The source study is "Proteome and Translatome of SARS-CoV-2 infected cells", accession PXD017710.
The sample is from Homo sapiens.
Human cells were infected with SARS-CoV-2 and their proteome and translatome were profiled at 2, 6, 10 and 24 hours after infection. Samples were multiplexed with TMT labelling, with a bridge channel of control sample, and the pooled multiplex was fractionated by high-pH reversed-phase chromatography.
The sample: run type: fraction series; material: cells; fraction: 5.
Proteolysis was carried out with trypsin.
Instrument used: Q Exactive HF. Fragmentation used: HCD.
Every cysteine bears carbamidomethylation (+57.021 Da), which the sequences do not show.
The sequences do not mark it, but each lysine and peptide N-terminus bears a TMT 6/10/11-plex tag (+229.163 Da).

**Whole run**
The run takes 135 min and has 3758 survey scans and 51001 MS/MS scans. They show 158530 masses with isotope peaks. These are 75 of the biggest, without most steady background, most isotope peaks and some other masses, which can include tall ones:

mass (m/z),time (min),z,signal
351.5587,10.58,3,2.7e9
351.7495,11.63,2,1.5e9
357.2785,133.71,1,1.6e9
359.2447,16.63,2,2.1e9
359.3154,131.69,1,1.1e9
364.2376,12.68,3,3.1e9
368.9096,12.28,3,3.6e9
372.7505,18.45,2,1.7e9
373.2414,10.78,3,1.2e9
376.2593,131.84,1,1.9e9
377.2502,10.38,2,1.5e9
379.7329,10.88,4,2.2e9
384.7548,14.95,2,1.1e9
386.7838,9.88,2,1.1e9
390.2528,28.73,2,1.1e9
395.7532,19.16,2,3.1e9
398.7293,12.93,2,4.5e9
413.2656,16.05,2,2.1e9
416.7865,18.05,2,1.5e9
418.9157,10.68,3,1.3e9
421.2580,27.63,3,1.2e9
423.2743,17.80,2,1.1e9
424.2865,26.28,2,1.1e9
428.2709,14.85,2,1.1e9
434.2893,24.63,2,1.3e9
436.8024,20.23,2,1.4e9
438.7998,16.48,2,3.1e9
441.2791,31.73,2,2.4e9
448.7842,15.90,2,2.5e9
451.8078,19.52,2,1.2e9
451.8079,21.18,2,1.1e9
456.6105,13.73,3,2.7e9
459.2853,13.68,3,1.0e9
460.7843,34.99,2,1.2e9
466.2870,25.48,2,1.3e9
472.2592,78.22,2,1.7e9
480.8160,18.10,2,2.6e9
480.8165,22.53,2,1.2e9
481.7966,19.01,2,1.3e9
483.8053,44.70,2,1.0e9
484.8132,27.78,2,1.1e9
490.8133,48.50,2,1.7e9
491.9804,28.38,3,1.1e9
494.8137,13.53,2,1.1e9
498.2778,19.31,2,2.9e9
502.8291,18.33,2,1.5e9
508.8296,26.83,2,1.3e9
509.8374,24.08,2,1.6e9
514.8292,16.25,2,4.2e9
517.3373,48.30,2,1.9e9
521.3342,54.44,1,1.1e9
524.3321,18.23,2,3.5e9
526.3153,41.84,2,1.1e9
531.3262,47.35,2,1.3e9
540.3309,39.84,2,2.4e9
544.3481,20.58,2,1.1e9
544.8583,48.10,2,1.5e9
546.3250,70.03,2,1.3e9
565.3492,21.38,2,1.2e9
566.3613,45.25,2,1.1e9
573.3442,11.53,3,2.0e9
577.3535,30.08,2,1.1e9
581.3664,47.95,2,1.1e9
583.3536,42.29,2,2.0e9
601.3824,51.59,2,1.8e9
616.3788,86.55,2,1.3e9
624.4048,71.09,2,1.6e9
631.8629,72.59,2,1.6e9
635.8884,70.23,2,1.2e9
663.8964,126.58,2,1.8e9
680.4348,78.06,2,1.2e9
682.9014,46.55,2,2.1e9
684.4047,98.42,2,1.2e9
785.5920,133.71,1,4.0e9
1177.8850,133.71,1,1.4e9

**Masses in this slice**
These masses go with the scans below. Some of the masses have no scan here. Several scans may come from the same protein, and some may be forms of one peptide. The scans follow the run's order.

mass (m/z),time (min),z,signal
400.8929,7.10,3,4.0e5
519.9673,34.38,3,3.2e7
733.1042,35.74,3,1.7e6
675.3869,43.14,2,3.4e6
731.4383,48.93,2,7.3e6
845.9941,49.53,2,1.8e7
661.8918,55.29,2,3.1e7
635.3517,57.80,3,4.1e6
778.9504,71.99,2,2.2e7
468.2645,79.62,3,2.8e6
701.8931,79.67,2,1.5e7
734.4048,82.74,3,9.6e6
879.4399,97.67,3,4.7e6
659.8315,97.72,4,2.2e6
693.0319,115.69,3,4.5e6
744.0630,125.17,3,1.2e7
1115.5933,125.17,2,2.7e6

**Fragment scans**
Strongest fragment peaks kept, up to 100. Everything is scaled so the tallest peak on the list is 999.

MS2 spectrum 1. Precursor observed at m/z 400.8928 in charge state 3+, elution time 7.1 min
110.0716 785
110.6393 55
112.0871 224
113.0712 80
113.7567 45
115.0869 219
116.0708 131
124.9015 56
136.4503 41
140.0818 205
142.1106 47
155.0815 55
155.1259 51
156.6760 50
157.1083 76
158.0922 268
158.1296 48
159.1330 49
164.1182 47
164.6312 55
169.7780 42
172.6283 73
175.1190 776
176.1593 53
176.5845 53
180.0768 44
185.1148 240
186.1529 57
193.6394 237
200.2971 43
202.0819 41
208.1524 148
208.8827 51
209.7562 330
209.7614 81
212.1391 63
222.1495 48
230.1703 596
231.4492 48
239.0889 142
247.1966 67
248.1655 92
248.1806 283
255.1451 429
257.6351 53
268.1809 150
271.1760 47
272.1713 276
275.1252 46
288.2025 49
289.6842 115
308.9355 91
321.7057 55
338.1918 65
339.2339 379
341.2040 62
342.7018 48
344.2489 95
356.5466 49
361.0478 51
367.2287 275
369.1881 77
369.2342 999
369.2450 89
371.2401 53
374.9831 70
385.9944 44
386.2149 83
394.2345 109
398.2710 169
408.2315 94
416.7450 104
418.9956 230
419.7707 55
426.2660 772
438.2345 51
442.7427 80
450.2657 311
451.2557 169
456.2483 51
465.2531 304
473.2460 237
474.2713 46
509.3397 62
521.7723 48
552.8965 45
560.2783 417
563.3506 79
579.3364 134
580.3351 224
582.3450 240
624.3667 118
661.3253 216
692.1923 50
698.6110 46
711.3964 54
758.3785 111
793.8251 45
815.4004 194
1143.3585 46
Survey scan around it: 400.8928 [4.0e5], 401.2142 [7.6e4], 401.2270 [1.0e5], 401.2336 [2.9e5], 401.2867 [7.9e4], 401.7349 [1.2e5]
Fragment annotation: 112.09 imm R-NH3, 157.11 y1-H2O, 158.09 y1-NH3, 175.12 y1, 193.64 b1 2+, 222.15 b2 2+, 230.17 cleaved tag, 255.15 y2-NH3, 272.17 y2, 369.19 y3-NH3, 386.21 y3, 408.23 b6 2+, 426.27 b2-NH3, 456.25 b7-H2O 2+, 465.25 b7 2+, 473.25 y4, 560.28 y5, 624.37 b4-NH3, 661.33 y6, 711.40 b5-NH3, 758.38 y7, 815.40 y8
Putative IDs:
- RGPTSSNPR | 99%
Protein: DNA mismatch repair protein Mlh1 (MLH1, P40692)

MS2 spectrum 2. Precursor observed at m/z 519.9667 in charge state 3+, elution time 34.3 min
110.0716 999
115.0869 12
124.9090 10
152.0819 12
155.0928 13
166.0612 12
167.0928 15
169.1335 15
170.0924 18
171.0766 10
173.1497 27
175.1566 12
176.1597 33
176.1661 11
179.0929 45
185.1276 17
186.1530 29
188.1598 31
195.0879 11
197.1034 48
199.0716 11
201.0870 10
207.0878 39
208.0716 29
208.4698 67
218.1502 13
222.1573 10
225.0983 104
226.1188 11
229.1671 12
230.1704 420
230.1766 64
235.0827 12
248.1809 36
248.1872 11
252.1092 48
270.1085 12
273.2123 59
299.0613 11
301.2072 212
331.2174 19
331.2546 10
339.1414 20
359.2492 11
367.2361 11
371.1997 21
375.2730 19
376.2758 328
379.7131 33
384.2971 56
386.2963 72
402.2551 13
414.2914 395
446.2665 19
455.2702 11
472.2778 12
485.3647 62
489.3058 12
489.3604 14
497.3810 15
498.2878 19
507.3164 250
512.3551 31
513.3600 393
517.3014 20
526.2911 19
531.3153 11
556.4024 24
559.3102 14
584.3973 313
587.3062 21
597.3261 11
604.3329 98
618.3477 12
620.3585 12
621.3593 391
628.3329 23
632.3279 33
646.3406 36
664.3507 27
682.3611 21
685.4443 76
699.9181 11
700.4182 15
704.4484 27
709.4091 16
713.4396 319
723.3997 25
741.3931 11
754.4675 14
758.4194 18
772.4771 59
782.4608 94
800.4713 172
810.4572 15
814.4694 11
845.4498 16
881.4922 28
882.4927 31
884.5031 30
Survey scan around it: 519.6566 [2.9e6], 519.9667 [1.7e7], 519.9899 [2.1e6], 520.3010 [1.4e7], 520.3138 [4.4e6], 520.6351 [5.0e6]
Fragment annotation: 110.07 imm H, 197.10 internal SH-CO, 201.09 internal AE, 207.09 internal SH-H2O, 225.10 internal SH, 230.17 cleaved tag, 252.11 internal HN, 273.21 a1, 301.21 b1, 339.14 internal SHN, 359.25 y1-NH3, 371.20 y4-NH3 2+, 376.28 y1, 379.71 y4 2+, 386.30 a2, 414.29 b2, 485.36 a3, 489.31 y2-H2O, 507.32 y2, 513.36 b3, 526.29 b8 2+, 556.40 a4, 584.40 b4, 604.33 y3-NH3, 621.36 y3, 685.44 a5, 713.44 b5, 741.39 y4-NH3, 758.42 y4, 772.48 a6, 782.46 b6-H2O, 800.47 b6, 845.45 y5
Putative IDs:
- ALVAESHNMK | 99%
Protein: RNA polymerase-associated protein RTF1 homolog (RTF1, Q92541)

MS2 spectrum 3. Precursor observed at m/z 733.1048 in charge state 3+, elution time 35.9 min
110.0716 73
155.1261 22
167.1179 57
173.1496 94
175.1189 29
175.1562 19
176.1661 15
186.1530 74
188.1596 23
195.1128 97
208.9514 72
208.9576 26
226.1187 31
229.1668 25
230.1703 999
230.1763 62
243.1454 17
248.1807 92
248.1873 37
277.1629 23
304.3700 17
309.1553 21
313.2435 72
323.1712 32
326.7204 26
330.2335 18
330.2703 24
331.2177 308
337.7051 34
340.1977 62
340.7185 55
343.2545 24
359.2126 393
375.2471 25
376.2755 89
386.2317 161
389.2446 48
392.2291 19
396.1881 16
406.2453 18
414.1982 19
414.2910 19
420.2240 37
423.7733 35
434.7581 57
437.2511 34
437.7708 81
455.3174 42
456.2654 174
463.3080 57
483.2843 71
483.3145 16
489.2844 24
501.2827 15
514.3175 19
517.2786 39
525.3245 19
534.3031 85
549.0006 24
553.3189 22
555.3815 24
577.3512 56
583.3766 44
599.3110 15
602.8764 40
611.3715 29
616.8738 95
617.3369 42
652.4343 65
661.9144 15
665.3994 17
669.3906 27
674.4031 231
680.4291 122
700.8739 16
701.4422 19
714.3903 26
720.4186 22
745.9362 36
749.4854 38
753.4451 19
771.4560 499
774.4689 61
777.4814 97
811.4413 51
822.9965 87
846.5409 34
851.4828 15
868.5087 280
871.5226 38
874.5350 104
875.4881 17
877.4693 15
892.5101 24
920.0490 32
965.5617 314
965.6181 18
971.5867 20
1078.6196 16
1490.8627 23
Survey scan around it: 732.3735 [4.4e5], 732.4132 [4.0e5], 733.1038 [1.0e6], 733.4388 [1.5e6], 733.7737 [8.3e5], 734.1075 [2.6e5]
Fragment annotation: 167.12 internal PP-CO, 195.11 internal PP, 226.12 internal PQ, 230.17 cleaved tag, 309.16 internal PPN, 323.17 internal PPQ, 331.22 a1, 337.71 y4 2+, 359.21 b1, 376.28 y1, 386.23 y5 2+, 396.19 internal PPNS, 420.22 internal PPPQ, 434.76 y6 2+, 455.32 internal KP, 456.27 b2, 463.31 y2, 483.28 y7 2+, 517.28 internal PPPPQ, 525.32 a3, 549.00 y11 3+, 553.32 b3, 577.35 y3, 583.38 internal PQK, 616.87 b7 2+, 661.91 y8 2+, 665.40 b8 2+, 674.40 y4, 680.43 internal PPQK, 753.45 y5-H2O, 771.46 y5, 774.47 y10 2+, 777.48 internal PPPQK, 823.00 y11 2+, 851.48 y6-NH3, 868.51 y6, 871.52 y12 2+, 874.54 internal PPPPQK, 875.49 b6, 920.05 y13 2+, 965.56 y7
Putative IDs:
- EPPPPQKPPPPNSK | 99%
Protein: Protein ENL (MLLT1, Q03111)

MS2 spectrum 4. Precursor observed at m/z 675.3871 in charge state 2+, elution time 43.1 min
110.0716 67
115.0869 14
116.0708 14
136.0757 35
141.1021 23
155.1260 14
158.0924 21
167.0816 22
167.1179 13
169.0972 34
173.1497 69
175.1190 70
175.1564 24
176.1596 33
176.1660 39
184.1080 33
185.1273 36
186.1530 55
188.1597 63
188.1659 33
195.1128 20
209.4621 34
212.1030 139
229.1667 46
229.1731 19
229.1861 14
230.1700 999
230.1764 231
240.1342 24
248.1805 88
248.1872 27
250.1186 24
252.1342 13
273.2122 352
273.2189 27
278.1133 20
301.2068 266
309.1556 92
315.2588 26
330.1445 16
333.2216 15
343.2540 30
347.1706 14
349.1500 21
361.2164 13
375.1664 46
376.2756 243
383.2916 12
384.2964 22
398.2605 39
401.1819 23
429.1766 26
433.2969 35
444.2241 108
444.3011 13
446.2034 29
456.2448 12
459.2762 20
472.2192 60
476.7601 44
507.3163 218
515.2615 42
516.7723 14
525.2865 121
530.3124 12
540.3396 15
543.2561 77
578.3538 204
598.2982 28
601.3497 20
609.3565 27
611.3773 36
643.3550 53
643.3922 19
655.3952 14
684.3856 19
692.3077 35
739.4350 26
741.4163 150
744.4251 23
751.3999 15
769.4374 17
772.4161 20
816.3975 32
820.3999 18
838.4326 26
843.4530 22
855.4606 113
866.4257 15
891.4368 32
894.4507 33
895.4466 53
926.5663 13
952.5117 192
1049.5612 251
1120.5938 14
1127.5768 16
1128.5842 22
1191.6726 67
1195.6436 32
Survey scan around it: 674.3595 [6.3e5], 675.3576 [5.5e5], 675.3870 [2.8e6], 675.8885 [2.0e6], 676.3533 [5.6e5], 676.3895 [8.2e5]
Fragment annotation: 136.08 imm Y, 230.17 cleaved tag, 273.21 a1, 301.21 b1, 309.16 internal PPN, 349.15 internal NYA, 375.17 internal PNY, 376.28 y1, 398.26 b2, 446.20 internal PNYA, 472.22 internal PPNY, 476.76 y6 2+, 507.32 y2, 516.77 y7-NH3 2+, 525.29 y7 2+, 543.26 internal PPNYA, 578.35 y3, 609.36 b4, 741.42 y4, 744.43 a5, 772.42 b5, 838.43 y5-NH3, 843.45 b6, 855.46 y5, 952.51 y6, 1049.56 y7
Putative IDs:
- APPNYAMK | 99%
Protein: RNA polymerase-associated protein RTF1 homolog (RTF1, Q92541)

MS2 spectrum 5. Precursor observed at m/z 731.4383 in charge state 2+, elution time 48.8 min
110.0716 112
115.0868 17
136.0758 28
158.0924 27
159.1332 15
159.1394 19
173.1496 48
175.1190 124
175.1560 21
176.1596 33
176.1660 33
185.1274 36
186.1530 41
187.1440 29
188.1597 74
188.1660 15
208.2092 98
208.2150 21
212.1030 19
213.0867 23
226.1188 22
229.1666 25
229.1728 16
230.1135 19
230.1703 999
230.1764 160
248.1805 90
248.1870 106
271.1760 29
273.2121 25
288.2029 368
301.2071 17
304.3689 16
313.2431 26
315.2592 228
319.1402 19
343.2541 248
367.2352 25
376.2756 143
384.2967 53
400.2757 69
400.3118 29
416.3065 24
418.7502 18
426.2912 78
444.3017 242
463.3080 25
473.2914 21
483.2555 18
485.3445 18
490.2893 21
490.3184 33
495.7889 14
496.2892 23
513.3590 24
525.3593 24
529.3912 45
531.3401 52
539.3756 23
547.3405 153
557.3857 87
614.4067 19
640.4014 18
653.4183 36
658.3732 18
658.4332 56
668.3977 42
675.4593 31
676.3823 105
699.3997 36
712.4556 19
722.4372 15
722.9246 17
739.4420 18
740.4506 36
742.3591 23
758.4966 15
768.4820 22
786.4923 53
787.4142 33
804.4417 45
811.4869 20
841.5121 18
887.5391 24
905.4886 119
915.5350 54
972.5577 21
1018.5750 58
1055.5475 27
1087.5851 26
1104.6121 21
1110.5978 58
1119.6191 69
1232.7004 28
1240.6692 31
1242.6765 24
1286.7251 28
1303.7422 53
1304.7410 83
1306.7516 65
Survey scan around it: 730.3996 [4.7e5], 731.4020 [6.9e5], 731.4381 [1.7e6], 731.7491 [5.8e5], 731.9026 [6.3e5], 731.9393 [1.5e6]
Fragment annotation: 230.17 cleaved tag, 315.26 a1, 343.25 b1, 376.28 y1, 416.31 a2, 426.29 b2-H2O, 444.30 b2, 473.29 y2-NH3, 490.32 y2, 529.39 a3, 539.38 b3-H2O, 547.34 y3, 557.39 b3, 658.37 y4-H2O, 658.43 b4, 676.38 y4, 722.44 parent-H2O 2+, 722.92 parent-NH3 2+, 758.50 a5, 768.48 b5-H2O, 786.49 b5, 787.41 y5-NH3, 804.44 y5, 887.54 a6, 905.49 y6, 915.54 b6, 972.56 b7, 1018.58 y7, 1119.62 y8
Putative IDs:
- LTITQEGNK | 99%
Protein: Fatty acid-binding protein, intestinal (FABP2, P12104)

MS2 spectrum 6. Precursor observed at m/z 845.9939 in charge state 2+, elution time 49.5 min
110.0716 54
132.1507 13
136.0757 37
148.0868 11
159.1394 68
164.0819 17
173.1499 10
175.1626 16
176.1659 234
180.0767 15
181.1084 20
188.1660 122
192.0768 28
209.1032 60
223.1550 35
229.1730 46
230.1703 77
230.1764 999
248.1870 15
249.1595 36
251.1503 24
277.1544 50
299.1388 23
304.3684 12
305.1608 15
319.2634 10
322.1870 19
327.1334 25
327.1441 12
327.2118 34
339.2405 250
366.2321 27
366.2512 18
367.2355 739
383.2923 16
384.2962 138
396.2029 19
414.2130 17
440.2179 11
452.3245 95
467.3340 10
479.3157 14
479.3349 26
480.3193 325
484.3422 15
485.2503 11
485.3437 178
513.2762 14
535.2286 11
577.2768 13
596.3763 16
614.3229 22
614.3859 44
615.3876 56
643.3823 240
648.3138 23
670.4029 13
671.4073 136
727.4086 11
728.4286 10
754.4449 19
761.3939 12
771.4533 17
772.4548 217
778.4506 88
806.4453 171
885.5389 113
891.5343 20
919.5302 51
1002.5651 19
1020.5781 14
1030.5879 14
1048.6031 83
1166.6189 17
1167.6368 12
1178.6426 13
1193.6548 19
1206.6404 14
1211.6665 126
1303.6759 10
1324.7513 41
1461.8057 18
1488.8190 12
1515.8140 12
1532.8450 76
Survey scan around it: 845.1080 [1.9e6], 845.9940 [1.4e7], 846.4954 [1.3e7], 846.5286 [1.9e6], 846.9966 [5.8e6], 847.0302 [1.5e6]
Fragment annotation: no ion series assigned
Putative IDs: unidentified

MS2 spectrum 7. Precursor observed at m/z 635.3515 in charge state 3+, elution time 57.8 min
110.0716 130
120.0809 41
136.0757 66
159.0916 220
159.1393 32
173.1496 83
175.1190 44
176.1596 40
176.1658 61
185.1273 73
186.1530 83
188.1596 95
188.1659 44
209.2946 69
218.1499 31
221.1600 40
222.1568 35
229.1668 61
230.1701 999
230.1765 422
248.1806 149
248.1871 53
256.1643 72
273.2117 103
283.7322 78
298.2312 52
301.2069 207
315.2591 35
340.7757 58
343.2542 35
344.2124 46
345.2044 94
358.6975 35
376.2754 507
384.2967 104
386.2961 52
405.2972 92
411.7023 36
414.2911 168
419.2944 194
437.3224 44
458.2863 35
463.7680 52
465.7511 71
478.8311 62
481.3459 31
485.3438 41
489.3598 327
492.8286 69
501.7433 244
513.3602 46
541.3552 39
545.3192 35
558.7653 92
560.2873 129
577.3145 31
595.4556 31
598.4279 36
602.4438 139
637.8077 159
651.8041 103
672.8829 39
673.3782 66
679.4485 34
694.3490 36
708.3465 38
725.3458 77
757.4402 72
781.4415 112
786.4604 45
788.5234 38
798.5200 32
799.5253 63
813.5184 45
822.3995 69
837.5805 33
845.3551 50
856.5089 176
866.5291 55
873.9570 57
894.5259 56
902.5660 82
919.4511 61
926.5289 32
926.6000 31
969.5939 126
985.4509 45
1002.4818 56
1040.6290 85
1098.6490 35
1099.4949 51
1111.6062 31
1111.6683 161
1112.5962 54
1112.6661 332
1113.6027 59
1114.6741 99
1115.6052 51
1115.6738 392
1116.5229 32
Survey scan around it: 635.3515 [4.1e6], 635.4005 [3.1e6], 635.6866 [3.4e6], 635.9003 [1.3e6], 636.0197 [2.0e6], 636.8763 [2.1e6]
Fragment annotation: 159.09 imm W, 230.17 cleaved tag, 344.21 b1, 358.70 b4 2+, 376.28 y1, 489.36 y2, 501.74 b7 2+, 558.77 b8 2+, 560.29 b3, 602.44 y3, 651.80 b9 2+, 672.88 y9 2+, 708.35 b10 2+, 788.52 y4, 902.57 y5, 985.45 b7-NH3, 1002.48 b7, 1099.49 b8-NH3, 1116.52 b8
Putative IDs:
- NTDRGNDNWLIK | 99%
Protein: Phosphatidylinositol 4-kinase type 2-alpha (PI4K2A, Q9BTU6)

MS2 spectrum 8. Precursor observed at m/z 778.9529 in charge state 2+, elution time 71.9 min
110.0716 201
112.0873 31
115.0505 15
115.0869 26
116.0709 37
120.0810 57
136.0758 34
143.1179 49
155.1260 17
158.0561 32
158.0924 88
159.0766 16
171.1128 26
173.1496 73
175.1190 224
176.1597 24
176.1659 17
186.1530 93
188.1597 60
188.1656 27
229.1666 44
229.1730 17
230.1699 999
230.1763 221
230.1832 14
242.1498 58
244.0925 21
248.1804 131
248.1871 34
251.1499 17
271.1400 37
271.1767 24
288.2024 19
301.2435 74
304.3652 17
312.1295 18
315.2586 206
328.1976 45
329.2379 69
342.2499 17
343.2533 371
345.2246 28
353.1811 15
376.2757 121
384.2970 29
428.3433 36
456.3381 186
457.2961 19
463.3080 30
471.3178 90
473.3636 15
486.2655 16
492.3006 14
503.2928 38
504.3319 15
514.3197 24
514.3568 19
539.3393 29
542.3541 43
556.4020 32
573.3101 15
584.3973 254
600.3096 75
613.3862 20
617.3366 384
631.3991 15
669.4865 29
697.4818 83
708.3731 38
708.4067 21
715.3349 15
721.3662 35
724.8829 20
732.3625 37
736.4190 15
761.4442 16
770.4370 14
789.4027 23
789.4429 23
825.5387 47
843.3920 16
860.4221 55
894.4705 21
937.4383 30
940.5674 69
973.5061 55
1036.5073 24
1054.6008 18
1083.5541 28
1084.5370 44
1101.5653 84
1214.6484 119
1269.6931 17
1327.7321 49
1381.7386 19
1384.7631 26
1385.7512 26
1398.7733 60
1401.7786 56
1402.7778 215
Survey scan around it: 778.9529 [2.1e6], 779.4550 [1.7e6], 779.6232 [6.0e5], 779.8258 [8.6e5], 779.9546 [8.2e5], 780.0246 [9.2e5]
Fragment annotation: 112.09 imm R-NH3, 143.12 internal GI-CO, 158.09 y1-NH3, 159.08 internal GT, 171.11 internal GI, 175.12 y1, 230.17 cleaved tag, 242.15 internal IQ, 244.09 internal QD, 271.18 y2-NH3, 288.20 y2, 315.26 a1, 328.20 y3-NH3, 343.25 b1, 345.22 y3, 428.34 a2, 456.34 b2, 486.27 y5-NH3, 503.29 y5, 556.40 a3, 584.40 b3, 600.31 y6-NH3, 617.34 y6, 669.49 a4, 697.48 b4, 715.33 y7-NH3, 732.36 y7, 770.44 parent-NH3 2+, 825.54 b5, 843.39 y8-NH3, 860.42 y8, 940.57 b6, 973.51 y9, 1054.60 b7, 1083.55 y10-H2O, 1084.54 y10-NH3, 1101.57 y10, 1214.65 y11, 1269.69 b10
Putative IDs:
- LIQIQDNGTGIR | 99%
Protein: DNA mismatch repair protein Mlh1 (MLH1, P40692)

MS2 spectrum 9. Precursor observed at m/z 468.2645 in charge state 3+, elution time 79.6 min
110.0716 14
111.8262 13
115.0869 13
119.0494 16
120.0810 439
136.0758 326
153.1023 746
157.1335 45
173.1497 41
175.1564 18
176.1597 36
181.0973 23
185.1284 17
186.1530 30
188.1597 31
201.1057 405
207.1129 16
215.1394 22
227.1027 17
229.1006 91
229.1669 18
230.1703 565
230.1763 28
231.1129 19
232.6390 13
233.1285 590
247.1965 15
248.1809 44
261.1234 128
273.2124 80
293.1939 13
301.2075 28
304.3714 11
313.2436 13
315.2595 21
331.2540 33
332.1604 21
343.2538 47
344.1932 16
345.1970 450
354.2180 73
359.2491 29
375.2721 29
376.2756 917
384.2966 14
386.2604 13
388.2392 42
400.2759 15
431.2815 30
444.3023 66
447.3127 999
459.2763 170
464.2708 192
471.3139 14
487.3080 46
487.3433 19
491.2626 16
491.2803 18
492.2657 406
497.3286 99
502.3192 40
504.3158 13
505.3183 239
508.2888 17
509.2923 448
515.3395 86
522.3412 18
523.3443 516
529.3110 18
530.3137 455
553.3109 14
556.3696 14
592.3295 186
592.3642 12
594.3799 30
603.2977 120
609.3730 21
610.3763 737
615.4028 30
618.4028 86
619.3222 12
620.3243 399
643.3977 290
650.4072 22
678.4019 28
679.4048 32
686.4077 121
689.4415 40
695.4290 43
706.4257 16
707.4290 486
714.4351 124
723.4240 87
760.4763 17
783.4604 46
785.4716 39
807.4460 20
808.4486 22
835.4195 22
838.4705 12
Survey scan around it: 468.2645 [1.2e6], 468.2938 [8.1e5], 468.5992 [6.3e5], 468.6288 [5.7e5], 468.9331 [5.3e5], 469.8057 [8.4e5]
Fragment annotation: 120.08 imm F, 136.08 imm Y, 230.17 cleaved tag, 345.20 b1, 359.25 y1-NH3, 376.28 y1, 464.27 a2, 492.27 b2, 523.34 y2, 592.33 a3, 603.30 b3-NH3, 620.32 b3, 686.41 y3, 783.46 y4
Putative IDs:
- DFQPYFK | 99%
Protein: Peroxiredoxin-like 2A (PRXL2A, Q9BRX8)

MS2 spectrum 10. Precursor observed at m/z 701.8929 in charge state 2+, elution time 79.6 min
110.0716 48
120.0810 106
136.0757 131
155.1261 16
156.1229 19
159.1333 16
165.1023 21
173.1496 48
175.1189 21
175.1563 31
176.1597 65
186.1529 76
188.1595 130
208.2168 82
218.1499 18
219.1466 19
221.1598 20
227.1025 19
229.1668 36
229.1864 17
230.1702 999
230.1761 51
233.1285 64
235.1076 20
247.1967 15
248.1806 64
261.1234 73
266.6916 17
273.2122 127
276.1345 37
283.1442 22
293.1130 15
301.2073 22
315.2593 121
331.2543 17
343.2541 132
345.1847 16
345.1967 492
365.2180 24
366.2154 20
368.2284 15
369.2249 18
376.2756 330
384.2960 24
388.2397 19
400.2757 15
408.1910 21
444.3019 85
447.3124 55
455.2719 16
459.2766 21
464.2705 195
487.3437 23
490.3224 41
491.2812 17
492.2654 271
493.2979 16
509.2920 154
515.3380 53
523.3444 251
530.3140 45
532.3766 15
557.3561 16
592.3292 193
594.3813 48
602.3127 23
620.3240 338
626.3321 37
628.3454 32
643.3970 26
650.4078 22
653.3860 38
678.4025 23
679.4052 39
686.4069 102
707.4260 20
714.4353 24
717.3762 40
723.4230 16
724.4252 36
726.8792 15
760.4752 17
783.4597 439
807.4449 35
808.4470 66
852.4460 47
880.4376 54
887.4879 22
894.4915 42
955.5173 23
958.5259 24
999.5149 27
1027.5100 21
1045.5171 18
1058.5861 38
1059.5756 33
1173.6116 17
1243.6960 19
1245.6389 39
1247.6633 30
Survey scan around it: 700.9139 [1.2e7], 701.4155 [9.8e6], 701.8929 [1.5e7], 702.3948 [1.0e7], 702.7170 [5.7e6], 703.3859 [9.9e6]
The same neutral mass as scan 9, in a different charge state and at about the same time. Recurring here: that scan's b1, b2, b3, y1, y2, y3 and y4.
Fragment annotation: 120.08 imm F, 136.08 imm Y, 230.17 cleaved tag, 233.13 internal PY-CO, 261.12 internal PY, 276.13 internal FQ, 345.20 b1, 376.28 y1, 408.19 internal PYF, 464.27 a2, 492.27 b2, 523.34 y2, 592.33 a3, 602.31 b3-H2O, 620.32 b3, 686.41 y3, 717.38 b4, 783.46 y4, 852.45 a5, 880.44 b5, 894.49 y5-NH3, 999.51 a6, 1027.51 b6, 1058.59 y6
Putative IDs:
- DFQPYFK | 99%
Protein: Peroxiredoxin-like 2A (PRXL2A, Q9BRX8)
Probable co-eluting peptide: LTAYEFAK (2+, m/z 700.91): 444.30 b2, 447.31 y2, 515.34 b3, 594.38 y3, 678.40 b4, 723.42 y4, 807.44 b5

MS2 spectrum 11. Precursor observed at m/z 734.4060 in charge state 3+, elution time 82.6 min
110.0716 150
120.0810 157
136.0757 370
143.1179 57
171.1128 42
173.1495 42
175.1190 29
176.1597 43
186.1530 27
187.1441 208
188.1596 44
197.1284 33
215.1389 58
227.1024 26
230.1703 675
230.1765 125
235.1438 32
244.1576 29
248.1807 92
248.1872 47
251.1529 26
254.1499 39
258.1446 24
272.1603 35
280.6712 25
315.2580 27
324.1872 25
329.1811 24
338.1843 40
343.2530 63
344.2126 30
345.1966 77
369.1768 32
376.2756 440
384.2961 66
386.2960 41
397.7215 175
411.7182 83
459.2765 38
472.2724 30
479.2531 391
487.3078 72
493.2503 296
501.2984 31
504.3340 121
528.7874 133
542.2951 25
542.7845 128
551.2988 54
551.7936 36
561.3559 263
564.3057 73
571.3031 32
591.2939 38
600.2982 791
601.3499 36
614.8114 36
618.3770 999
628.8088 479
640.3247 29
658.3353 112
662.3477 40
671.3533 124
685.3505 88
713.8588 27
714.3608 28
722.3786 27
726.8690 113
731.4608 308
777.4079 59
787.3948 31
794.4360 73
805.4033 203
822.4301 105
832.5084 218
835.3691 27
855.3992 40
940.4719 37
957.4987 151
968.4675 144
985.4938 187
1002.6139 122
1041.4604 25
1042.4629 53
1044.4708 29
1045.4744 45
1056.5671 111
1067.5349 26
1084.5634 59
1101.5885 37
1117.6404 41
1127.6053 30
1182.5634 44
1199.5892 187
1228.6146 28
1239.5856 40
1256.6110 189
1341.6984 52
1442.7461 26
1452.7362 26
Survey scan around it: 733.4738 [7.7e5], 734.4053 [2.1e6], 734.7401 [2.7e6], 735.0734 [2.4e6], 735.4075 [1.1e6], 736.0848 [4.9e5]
Fragment annotation: 120.08 imm F, 136.08 imm Y, 143.12 internal GL-CO, 171.11 internal GL, 187.14 internal LT-CO, 197.13 internal LT-H2O, 215.14 internal LT, 230.17 cleaved tag, 244.16 y2-NH3 2+, 251.15 b2 2+, 254.15 internal GLT-H2O, 272.16 internal GLT, 329.18 b4-H2O 2+, 338.18 b4 2+, 345.20 b1, 376.28 y1, 411.72 b5 2+, 487.31 y2-NH3, 493.25 b6 2+, 501.30 b2, 504.33 y2, 542.78 b7 2+, 561.36 y3, 571.30 b3-NH3, 591.29 b8-H2O 2+, 600.30 b8 2+, 601.35 y4-NH3, 618.38 y4, 628.81 b9 2+, 658.34 b4-NH3, 685.35 b10 2+, 726.87 b11-H2O 2+, 731.46 y5, 794.44 a5, 805.40 b5-NH3, 822.43 b5, 832.51 y6, 957.50 a6, 968.47 b6-NH3, 985.49 b6, 1002.61 y8, 1056.57 a7, 1067.53 b7-NH3, 1084.56 b7, 1117.64 y9, 1182.56 b8-NH3, 1199.59 b8, 1228.61 a9, 1239.59 b9-NH3, 1256.61 b9, 1452.74 b11-H2O
Putative IDs:
- DRSSFYVN(deam)GLTLGGQK | 99%
Protein: Profilin-1 (PFN1, P07737)

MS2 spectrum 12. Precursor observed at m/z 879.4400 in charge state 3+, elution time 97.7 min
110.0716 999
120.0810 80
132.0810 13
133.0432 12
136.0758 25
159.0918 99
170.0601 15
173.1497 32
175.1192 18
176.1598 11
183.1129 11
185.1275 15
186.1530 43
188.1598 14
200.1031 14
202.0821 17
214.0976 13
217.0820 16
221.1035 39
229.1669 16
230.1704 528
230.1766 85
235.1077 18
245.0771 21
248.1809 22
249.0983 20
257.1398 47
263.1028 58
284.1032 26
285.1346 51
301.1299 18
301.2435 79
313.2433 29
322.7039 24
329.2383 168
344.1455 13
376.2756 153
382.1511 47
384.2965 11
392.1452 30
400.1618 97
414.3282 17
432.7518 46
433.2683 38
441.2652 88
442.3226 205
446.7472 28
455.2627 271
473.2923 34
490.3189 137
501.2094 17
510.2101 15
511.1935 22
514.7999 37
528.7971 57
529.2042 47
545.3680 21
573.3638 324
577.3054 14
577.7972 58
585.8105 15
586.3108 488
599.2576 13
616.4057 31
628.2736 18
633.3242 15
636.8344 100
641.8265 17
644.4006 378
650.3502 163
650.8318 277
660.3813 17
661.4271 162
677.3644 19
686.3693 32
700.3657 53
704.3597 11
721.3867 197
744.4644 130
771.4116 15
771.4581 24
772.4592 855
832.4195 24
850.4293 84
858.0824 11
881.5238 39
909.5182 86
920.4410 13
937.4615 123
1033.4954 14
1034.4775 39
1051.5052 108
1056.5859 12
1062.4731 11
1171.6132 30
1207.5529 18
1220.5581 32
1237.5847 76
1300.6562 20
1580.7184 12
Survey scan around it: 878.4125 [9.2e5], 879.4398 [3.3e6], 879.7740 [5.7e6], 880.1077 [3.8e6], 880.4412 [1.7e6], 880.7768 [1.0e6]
Fragment annotation: 110.07 imm H, 120.08 imm F, 133.04 imm C(cam), 159.09 imm W, 200.10 internal AQ, 202.08 internal NS, 217.08 internal SE, 230.17 cleaved tag, 235.11 internal FD-CO, 245.08 internal DE, 257.14 internal HF-CO, 263.10 internal FD, 285.13 internal HF, 301.13 internal WN, 301.24 a1, 329.24 b1, 344.15 internal DEV, 376.28 y1, 392.15 internal FDE, 400.16 internal HFD, 414.33 a2, 442.32 b2, 446.75 b6-NH3 2+, 455.26 b6 2+, 473.29 y2-NH3, 490.32 y2, 528.80 b7 2+, 529.20 internal HFDE, 545.37 a3, 573.36 b3, 577.31 b8-H2O 2+, 577.80 b8-NH3 2+, 586.31 b8 2+, 616.41 a4, 633.32 y3-NH3, 641.83 b9-H2O 2+, 644.40 b4, 650.35 y3, 650.83 b9 2+, 700.37 b10 2+, 704.36 y4-NH3, 721.39 y4, 744.46 a5, 772.46 b5, 832.42 y5-H2O, 850.43 y5, 881.52 a6, 909.52 b6, 920.44 y6-NH3, 937.46 y6, 1033.50 y7-H2O, 1034.48 y7-NH3, 1051.51 y7, 1056.59 b7, 1171.61 b8, 1220.56 y8-NH3, 1237.58 y8, 1300.66 b9, 1580.72 y11
Putative IDs:
- VLMAQHFDEVWNSEACNK | 99%
Protein: ATP-dependent DNA helicase Q1 (RECQL, P46063)

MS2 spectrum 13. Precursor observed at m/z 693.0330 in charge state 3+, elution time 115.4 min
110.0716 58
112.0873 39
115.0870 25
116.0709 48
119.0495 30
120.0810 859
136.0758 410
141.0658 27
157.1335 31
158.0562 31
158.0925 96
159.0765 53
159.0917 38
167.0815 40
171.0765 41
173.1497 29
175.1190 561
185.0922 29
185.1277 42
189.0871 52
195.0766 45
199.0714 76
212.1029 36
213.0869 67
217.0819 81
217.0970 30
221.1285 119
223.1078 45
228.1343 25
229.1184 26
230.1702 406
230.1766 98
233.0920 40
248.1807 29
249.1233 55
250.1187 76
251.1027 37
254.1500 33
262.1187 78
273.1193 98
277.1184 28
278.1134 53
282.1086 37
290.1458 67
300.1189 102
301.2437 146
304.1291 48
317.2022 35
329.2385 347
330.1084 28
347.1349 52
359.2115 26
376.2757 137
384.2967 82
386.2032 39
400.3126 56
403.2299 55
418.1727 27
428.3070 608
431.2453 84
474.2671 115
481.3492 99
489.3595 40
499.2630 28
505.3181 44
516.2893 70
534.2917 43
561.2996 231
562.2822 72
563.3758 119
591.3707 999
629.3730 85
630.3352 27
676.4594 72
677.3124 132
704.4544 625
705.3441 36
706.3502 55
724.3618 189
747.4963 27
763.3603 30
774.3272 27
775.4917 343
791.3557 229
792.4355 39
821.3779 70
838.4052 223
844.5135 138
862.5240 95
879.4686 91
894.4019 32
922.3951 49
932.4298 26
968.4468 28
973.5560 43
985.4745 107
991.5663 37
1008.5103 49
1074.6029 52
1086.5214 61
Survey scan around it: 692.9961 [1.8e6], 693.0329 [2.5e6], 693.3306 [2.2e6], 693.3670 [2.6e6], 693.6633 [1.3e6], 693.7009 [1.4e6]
Fragment annotation: 112.09 imm R-NH3, 120.08 imm F, 136.08 imm Y, 141.07 internal AS-H2O, 157.13 internal LA-CO, 158.09 y1-NH3, 159.08 internal AS, 175.12 y1, 185.13 internal LA, 189.09 internal SE-CO, 199.07 internal SE-H2O, 217.08 internal SE, 221.13 internal TF-CO, 223.11 internal YS-CO, 229.12 internal ID, 230.17 cleaved tag, 233.09 internal YS-H2O, 249.12 internal TF, 250.12 internal NY-CO, 251.10 internal YS, 262.12 internal FN, 273.12 y2-NH3, 278.11 internal NY, 290.15 y2, 301.24 a1, 329.24 b1, 386.20 y3-NH3, 400.31 a2, 403.23 y3, 428.31 b2, 474.27 y4, 561.30 y5, 563.38 a3, 591.37 b3, 676.46 a4, 704.45 b4, 706.35 y6-H2O, 724.36 y6, 747.50 a5, 775.49 b5, 821.38 y7-NH3, 838.41 y7, 844.51 b6-H2O, 862.52 b6, 968.45 y8-NH3, 973.56 b7-H2O, 985.47 y8, 991.57 b7, 1074.60 b8-H2O, 1086.52 y9
Putative IDs:
- VVYLASETFNYSAIDR | 99%
Protein: Phosphatidylinositol 4-kinase type 2-alpha (PI4K2A, Q9BTU6)

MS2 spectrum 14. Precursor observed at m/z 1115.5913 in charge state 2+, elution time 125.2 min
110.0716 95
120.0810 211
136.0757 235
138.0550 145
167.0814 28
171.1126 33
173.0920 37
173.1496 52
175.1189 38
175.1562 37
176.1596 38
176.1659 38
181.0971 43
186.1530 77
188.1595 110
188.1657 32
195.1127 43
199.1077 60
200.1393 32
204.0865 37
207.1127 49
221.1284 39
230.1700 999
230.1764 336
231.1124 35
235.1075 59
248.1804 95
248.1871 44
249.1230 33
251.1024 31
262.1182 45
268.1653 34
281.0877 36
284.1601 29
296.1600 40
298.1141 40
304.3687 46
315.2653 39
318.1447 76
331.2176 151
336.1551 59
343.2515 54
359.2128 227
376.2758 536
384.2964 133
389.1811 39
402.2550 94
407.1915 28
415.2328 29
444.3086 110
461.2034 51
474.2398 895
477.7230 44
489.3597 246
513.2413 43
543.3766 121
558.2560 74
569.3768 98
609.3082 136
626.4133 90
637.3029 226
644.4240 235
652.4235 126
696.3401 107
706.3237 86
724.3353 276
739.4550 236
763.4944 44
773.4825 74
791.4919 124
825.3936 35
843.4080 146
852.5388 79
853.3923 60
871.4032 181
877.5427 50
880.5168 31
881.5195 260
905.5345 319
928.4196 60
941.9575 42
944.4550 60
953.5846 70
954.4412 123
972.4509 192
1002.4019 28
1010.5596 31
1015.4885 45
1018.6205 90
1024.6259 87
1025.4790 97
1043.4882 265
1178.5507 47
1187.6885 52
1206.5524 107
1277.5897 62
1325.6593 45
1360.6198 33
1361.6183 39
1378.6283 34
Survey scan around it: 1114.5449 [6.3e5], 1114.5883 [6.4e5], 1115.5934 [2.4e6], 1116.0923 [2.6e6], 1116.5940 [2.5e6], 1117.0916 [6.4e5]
Fragment annotation: 120.08 imm F, 136.08 imm Y, 173.09 internal TA, 207.11 internal SF-CO, 221.13 internal FT-CO, 230.17 cleaved tag, 231.11 internal FT-H2O, 235.11 internal SF, 249.12 internal FT, 251.10 internal YS, 318.14 internal SFT-H2O, 331.22 a1, 336.16 internal SFT, 359.21 b1, 376.28 y1, 407.19 internal SFTA, 474.24 b2, 489.36 y2, 609.31 a3, 637.30 b3, 652.42 y3, 696.34 a4, 706.32 b4-H2O, 724.34 b4, 739.46 y4, 843.41 a5, 852.54 y5, 853.39 b5-H2O, 871.40 b5, 944.46 a6, 953.58 y6, 954.44 b6-H2O, 972.45 b6, 1015.49 a7, 1024.63 y7, 1025.48 b7-H2O, 1043.49 b7, 1178.55 a8, 1187.69 y8, 1206.55 b8, 1277.59 b9, 1360.62 b10-H2O, 1361.62 b10-H2O iso1, 1378.63 b10
Putative IDs:
- EDYSFTAYATISYLK | 99%
Protein: ATP-dependent DNA helicase Q1 (RECQL, P46063)

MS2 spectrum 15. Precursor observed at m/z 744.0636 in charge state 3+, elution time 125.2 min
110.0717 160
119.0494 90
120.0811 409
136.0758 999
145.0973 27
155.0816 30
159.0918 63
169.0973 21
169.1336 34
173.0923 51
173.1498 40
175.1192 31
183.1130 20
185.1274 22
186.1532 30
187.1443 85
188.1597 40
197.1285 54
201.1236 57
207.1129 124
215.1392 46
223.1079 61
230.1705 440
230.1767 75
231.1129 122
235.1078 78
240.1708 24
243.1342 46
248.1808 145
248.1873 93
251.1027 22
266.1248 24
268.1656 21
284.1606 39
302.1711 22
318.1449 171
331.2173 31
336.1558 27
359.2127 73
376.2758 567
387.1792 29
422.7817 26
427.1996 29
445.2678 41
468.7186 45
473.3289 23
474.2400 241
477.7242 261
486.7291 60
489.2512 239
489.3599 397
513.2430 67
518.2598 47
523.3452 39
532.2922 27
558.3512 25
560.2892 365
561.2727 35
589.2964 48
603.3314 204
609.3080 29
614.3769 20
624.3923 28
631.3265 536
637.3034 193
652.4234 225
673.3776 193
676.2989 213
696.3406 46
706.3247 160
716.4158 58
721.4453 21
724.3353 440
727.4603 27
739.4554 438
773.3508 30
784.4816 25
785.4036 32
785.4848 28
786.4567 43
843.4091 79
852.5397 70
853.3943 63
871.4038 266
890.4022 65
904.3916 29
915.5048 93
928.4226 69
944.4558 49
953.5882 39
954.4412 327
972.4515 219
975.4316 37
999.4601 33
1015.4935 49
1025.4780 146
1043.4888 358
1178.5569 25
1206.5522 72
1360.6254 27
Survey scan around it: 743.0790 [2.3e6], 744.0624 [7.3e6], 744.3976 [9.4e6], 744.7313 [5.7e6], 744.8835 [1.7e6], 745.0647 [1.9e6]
Same neutral mass as scan 14, at another charge and at about the same time. The peaks in common include scan 14's b7, b8, y1, y2, y3, y4, y5 and y6.
Fragment annotation: 120.08 imm F, 136.08 imm Y, 145.10 internal TA-CO, 155.08 internal TA-H2O, 173.09 internal TA, 183.11 internal IS-H2O, 187.14 internal TI-CO, 197.13 internal TI-H2O, 201.12 internal IS, 207.11 internal SF-CO, 215.14 internal TI, 223.11 internal YS-CO, 230.17 cleaved tag, 235.11 internal SF, 251.10 internal YS, 284.16 internal TIS-H2O, 302.17 internal TIS, 318.14 internal SFT-H2O, 331.22 a1, 336.16 internal SFT, 359.21 b1, 376.28 y1, 474.24 b2, 489.36 y2, 609.31 a3, 637.30 b3, 652.42 y3, 696.34 a4, 706.32 b4-H2O, 721.45 y4-H2O, 724.34 b4, 739.46 y4, 843.41 a5, 852.54 y5, 853.39 b5-H2O, 871.40 b5, 944.46 a6, 953.59 y6, 954.44 b6-H2O, 972.45 b6, 1015.49 a7, 1025.48 b7-H2O, 1043.49 b7, 1178.56 a8, 1206.55 b8, 1360.63 b10-H2O
Putative IDs:
- EDYSFTAYATISYLK | 99%
Protein: ATP-dependent DNA helicase Q1 (RECQL, P46063)

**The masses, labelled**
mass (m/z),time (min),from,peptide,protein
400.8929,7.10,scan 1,RGPTSSNPR,MLH1
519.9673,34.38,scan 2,ALVAESHNMK,RTF1
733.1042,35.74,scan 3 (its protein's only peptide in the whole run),EPPPPQKPPPPNSK,MLLT1 (rests on one peptide)
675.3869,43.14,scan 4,APPNYAMK,RTF1
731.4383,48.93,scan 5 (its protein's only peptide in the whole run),LTITQEGNK,FABP2 (rests on one peptide)
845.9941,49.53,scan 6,unassigned,-
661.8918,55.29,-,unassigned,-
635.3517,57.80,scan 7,NTDRGNDNWLIK,PI4K2A
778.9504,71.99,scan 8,LIQIQDNGTGIR,MLH1
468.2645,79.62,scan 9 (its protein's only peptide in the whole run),DFQPYFK,PRXL2A (rests on one peptide)
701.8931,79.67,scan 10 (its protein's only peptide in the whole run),DFQPYFK,PRXL2A (rests on one peptide)
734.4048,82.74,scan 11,DRSSFYVN(deam)GLTLGGQK,PFN1
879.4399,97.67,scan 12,VLMAQHFDEVWNSEACNK,RECQL
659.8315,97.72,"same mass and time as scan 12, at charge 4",VLMAQHFDEVWNSEACNK,RECQL
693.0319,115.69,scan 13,VVYLASETFNYSAIDR,PI4K2A
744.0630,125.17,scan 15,EDYSFTAYATISYLK,RECQL
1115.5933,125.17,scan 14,EDYSFTAYATISYLK,RECQL

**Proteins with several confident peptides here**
- Scans 1 and 8: 2 peptides of DNA mismatch repair protein Mlh1 (MLH1, P40692). These scans cover residues 58-69 and 462-470 of its 756 residues.
- Scans 2 and 4: 2 peptides of RNA polymerase-associated protein RTF1 homolog (RTF1, Q92541). These scans cover residues 505-512 and 578-587 of its 710 residues.
- Scans 7 and 13: 2 peptides of Phosphatidylinositol 4-kinase type 2-alpha (PI4K2A, Q9BTU6). These scans cover residues 213-228 and 306-317 of its 479 residues.
- Scans 12, 14 and 15: 2 peptides of ATP-dependent DNA helicase Q1 (RECQL, P46063). These scans cover residues 456-473 and 557-571 of its 649 residues.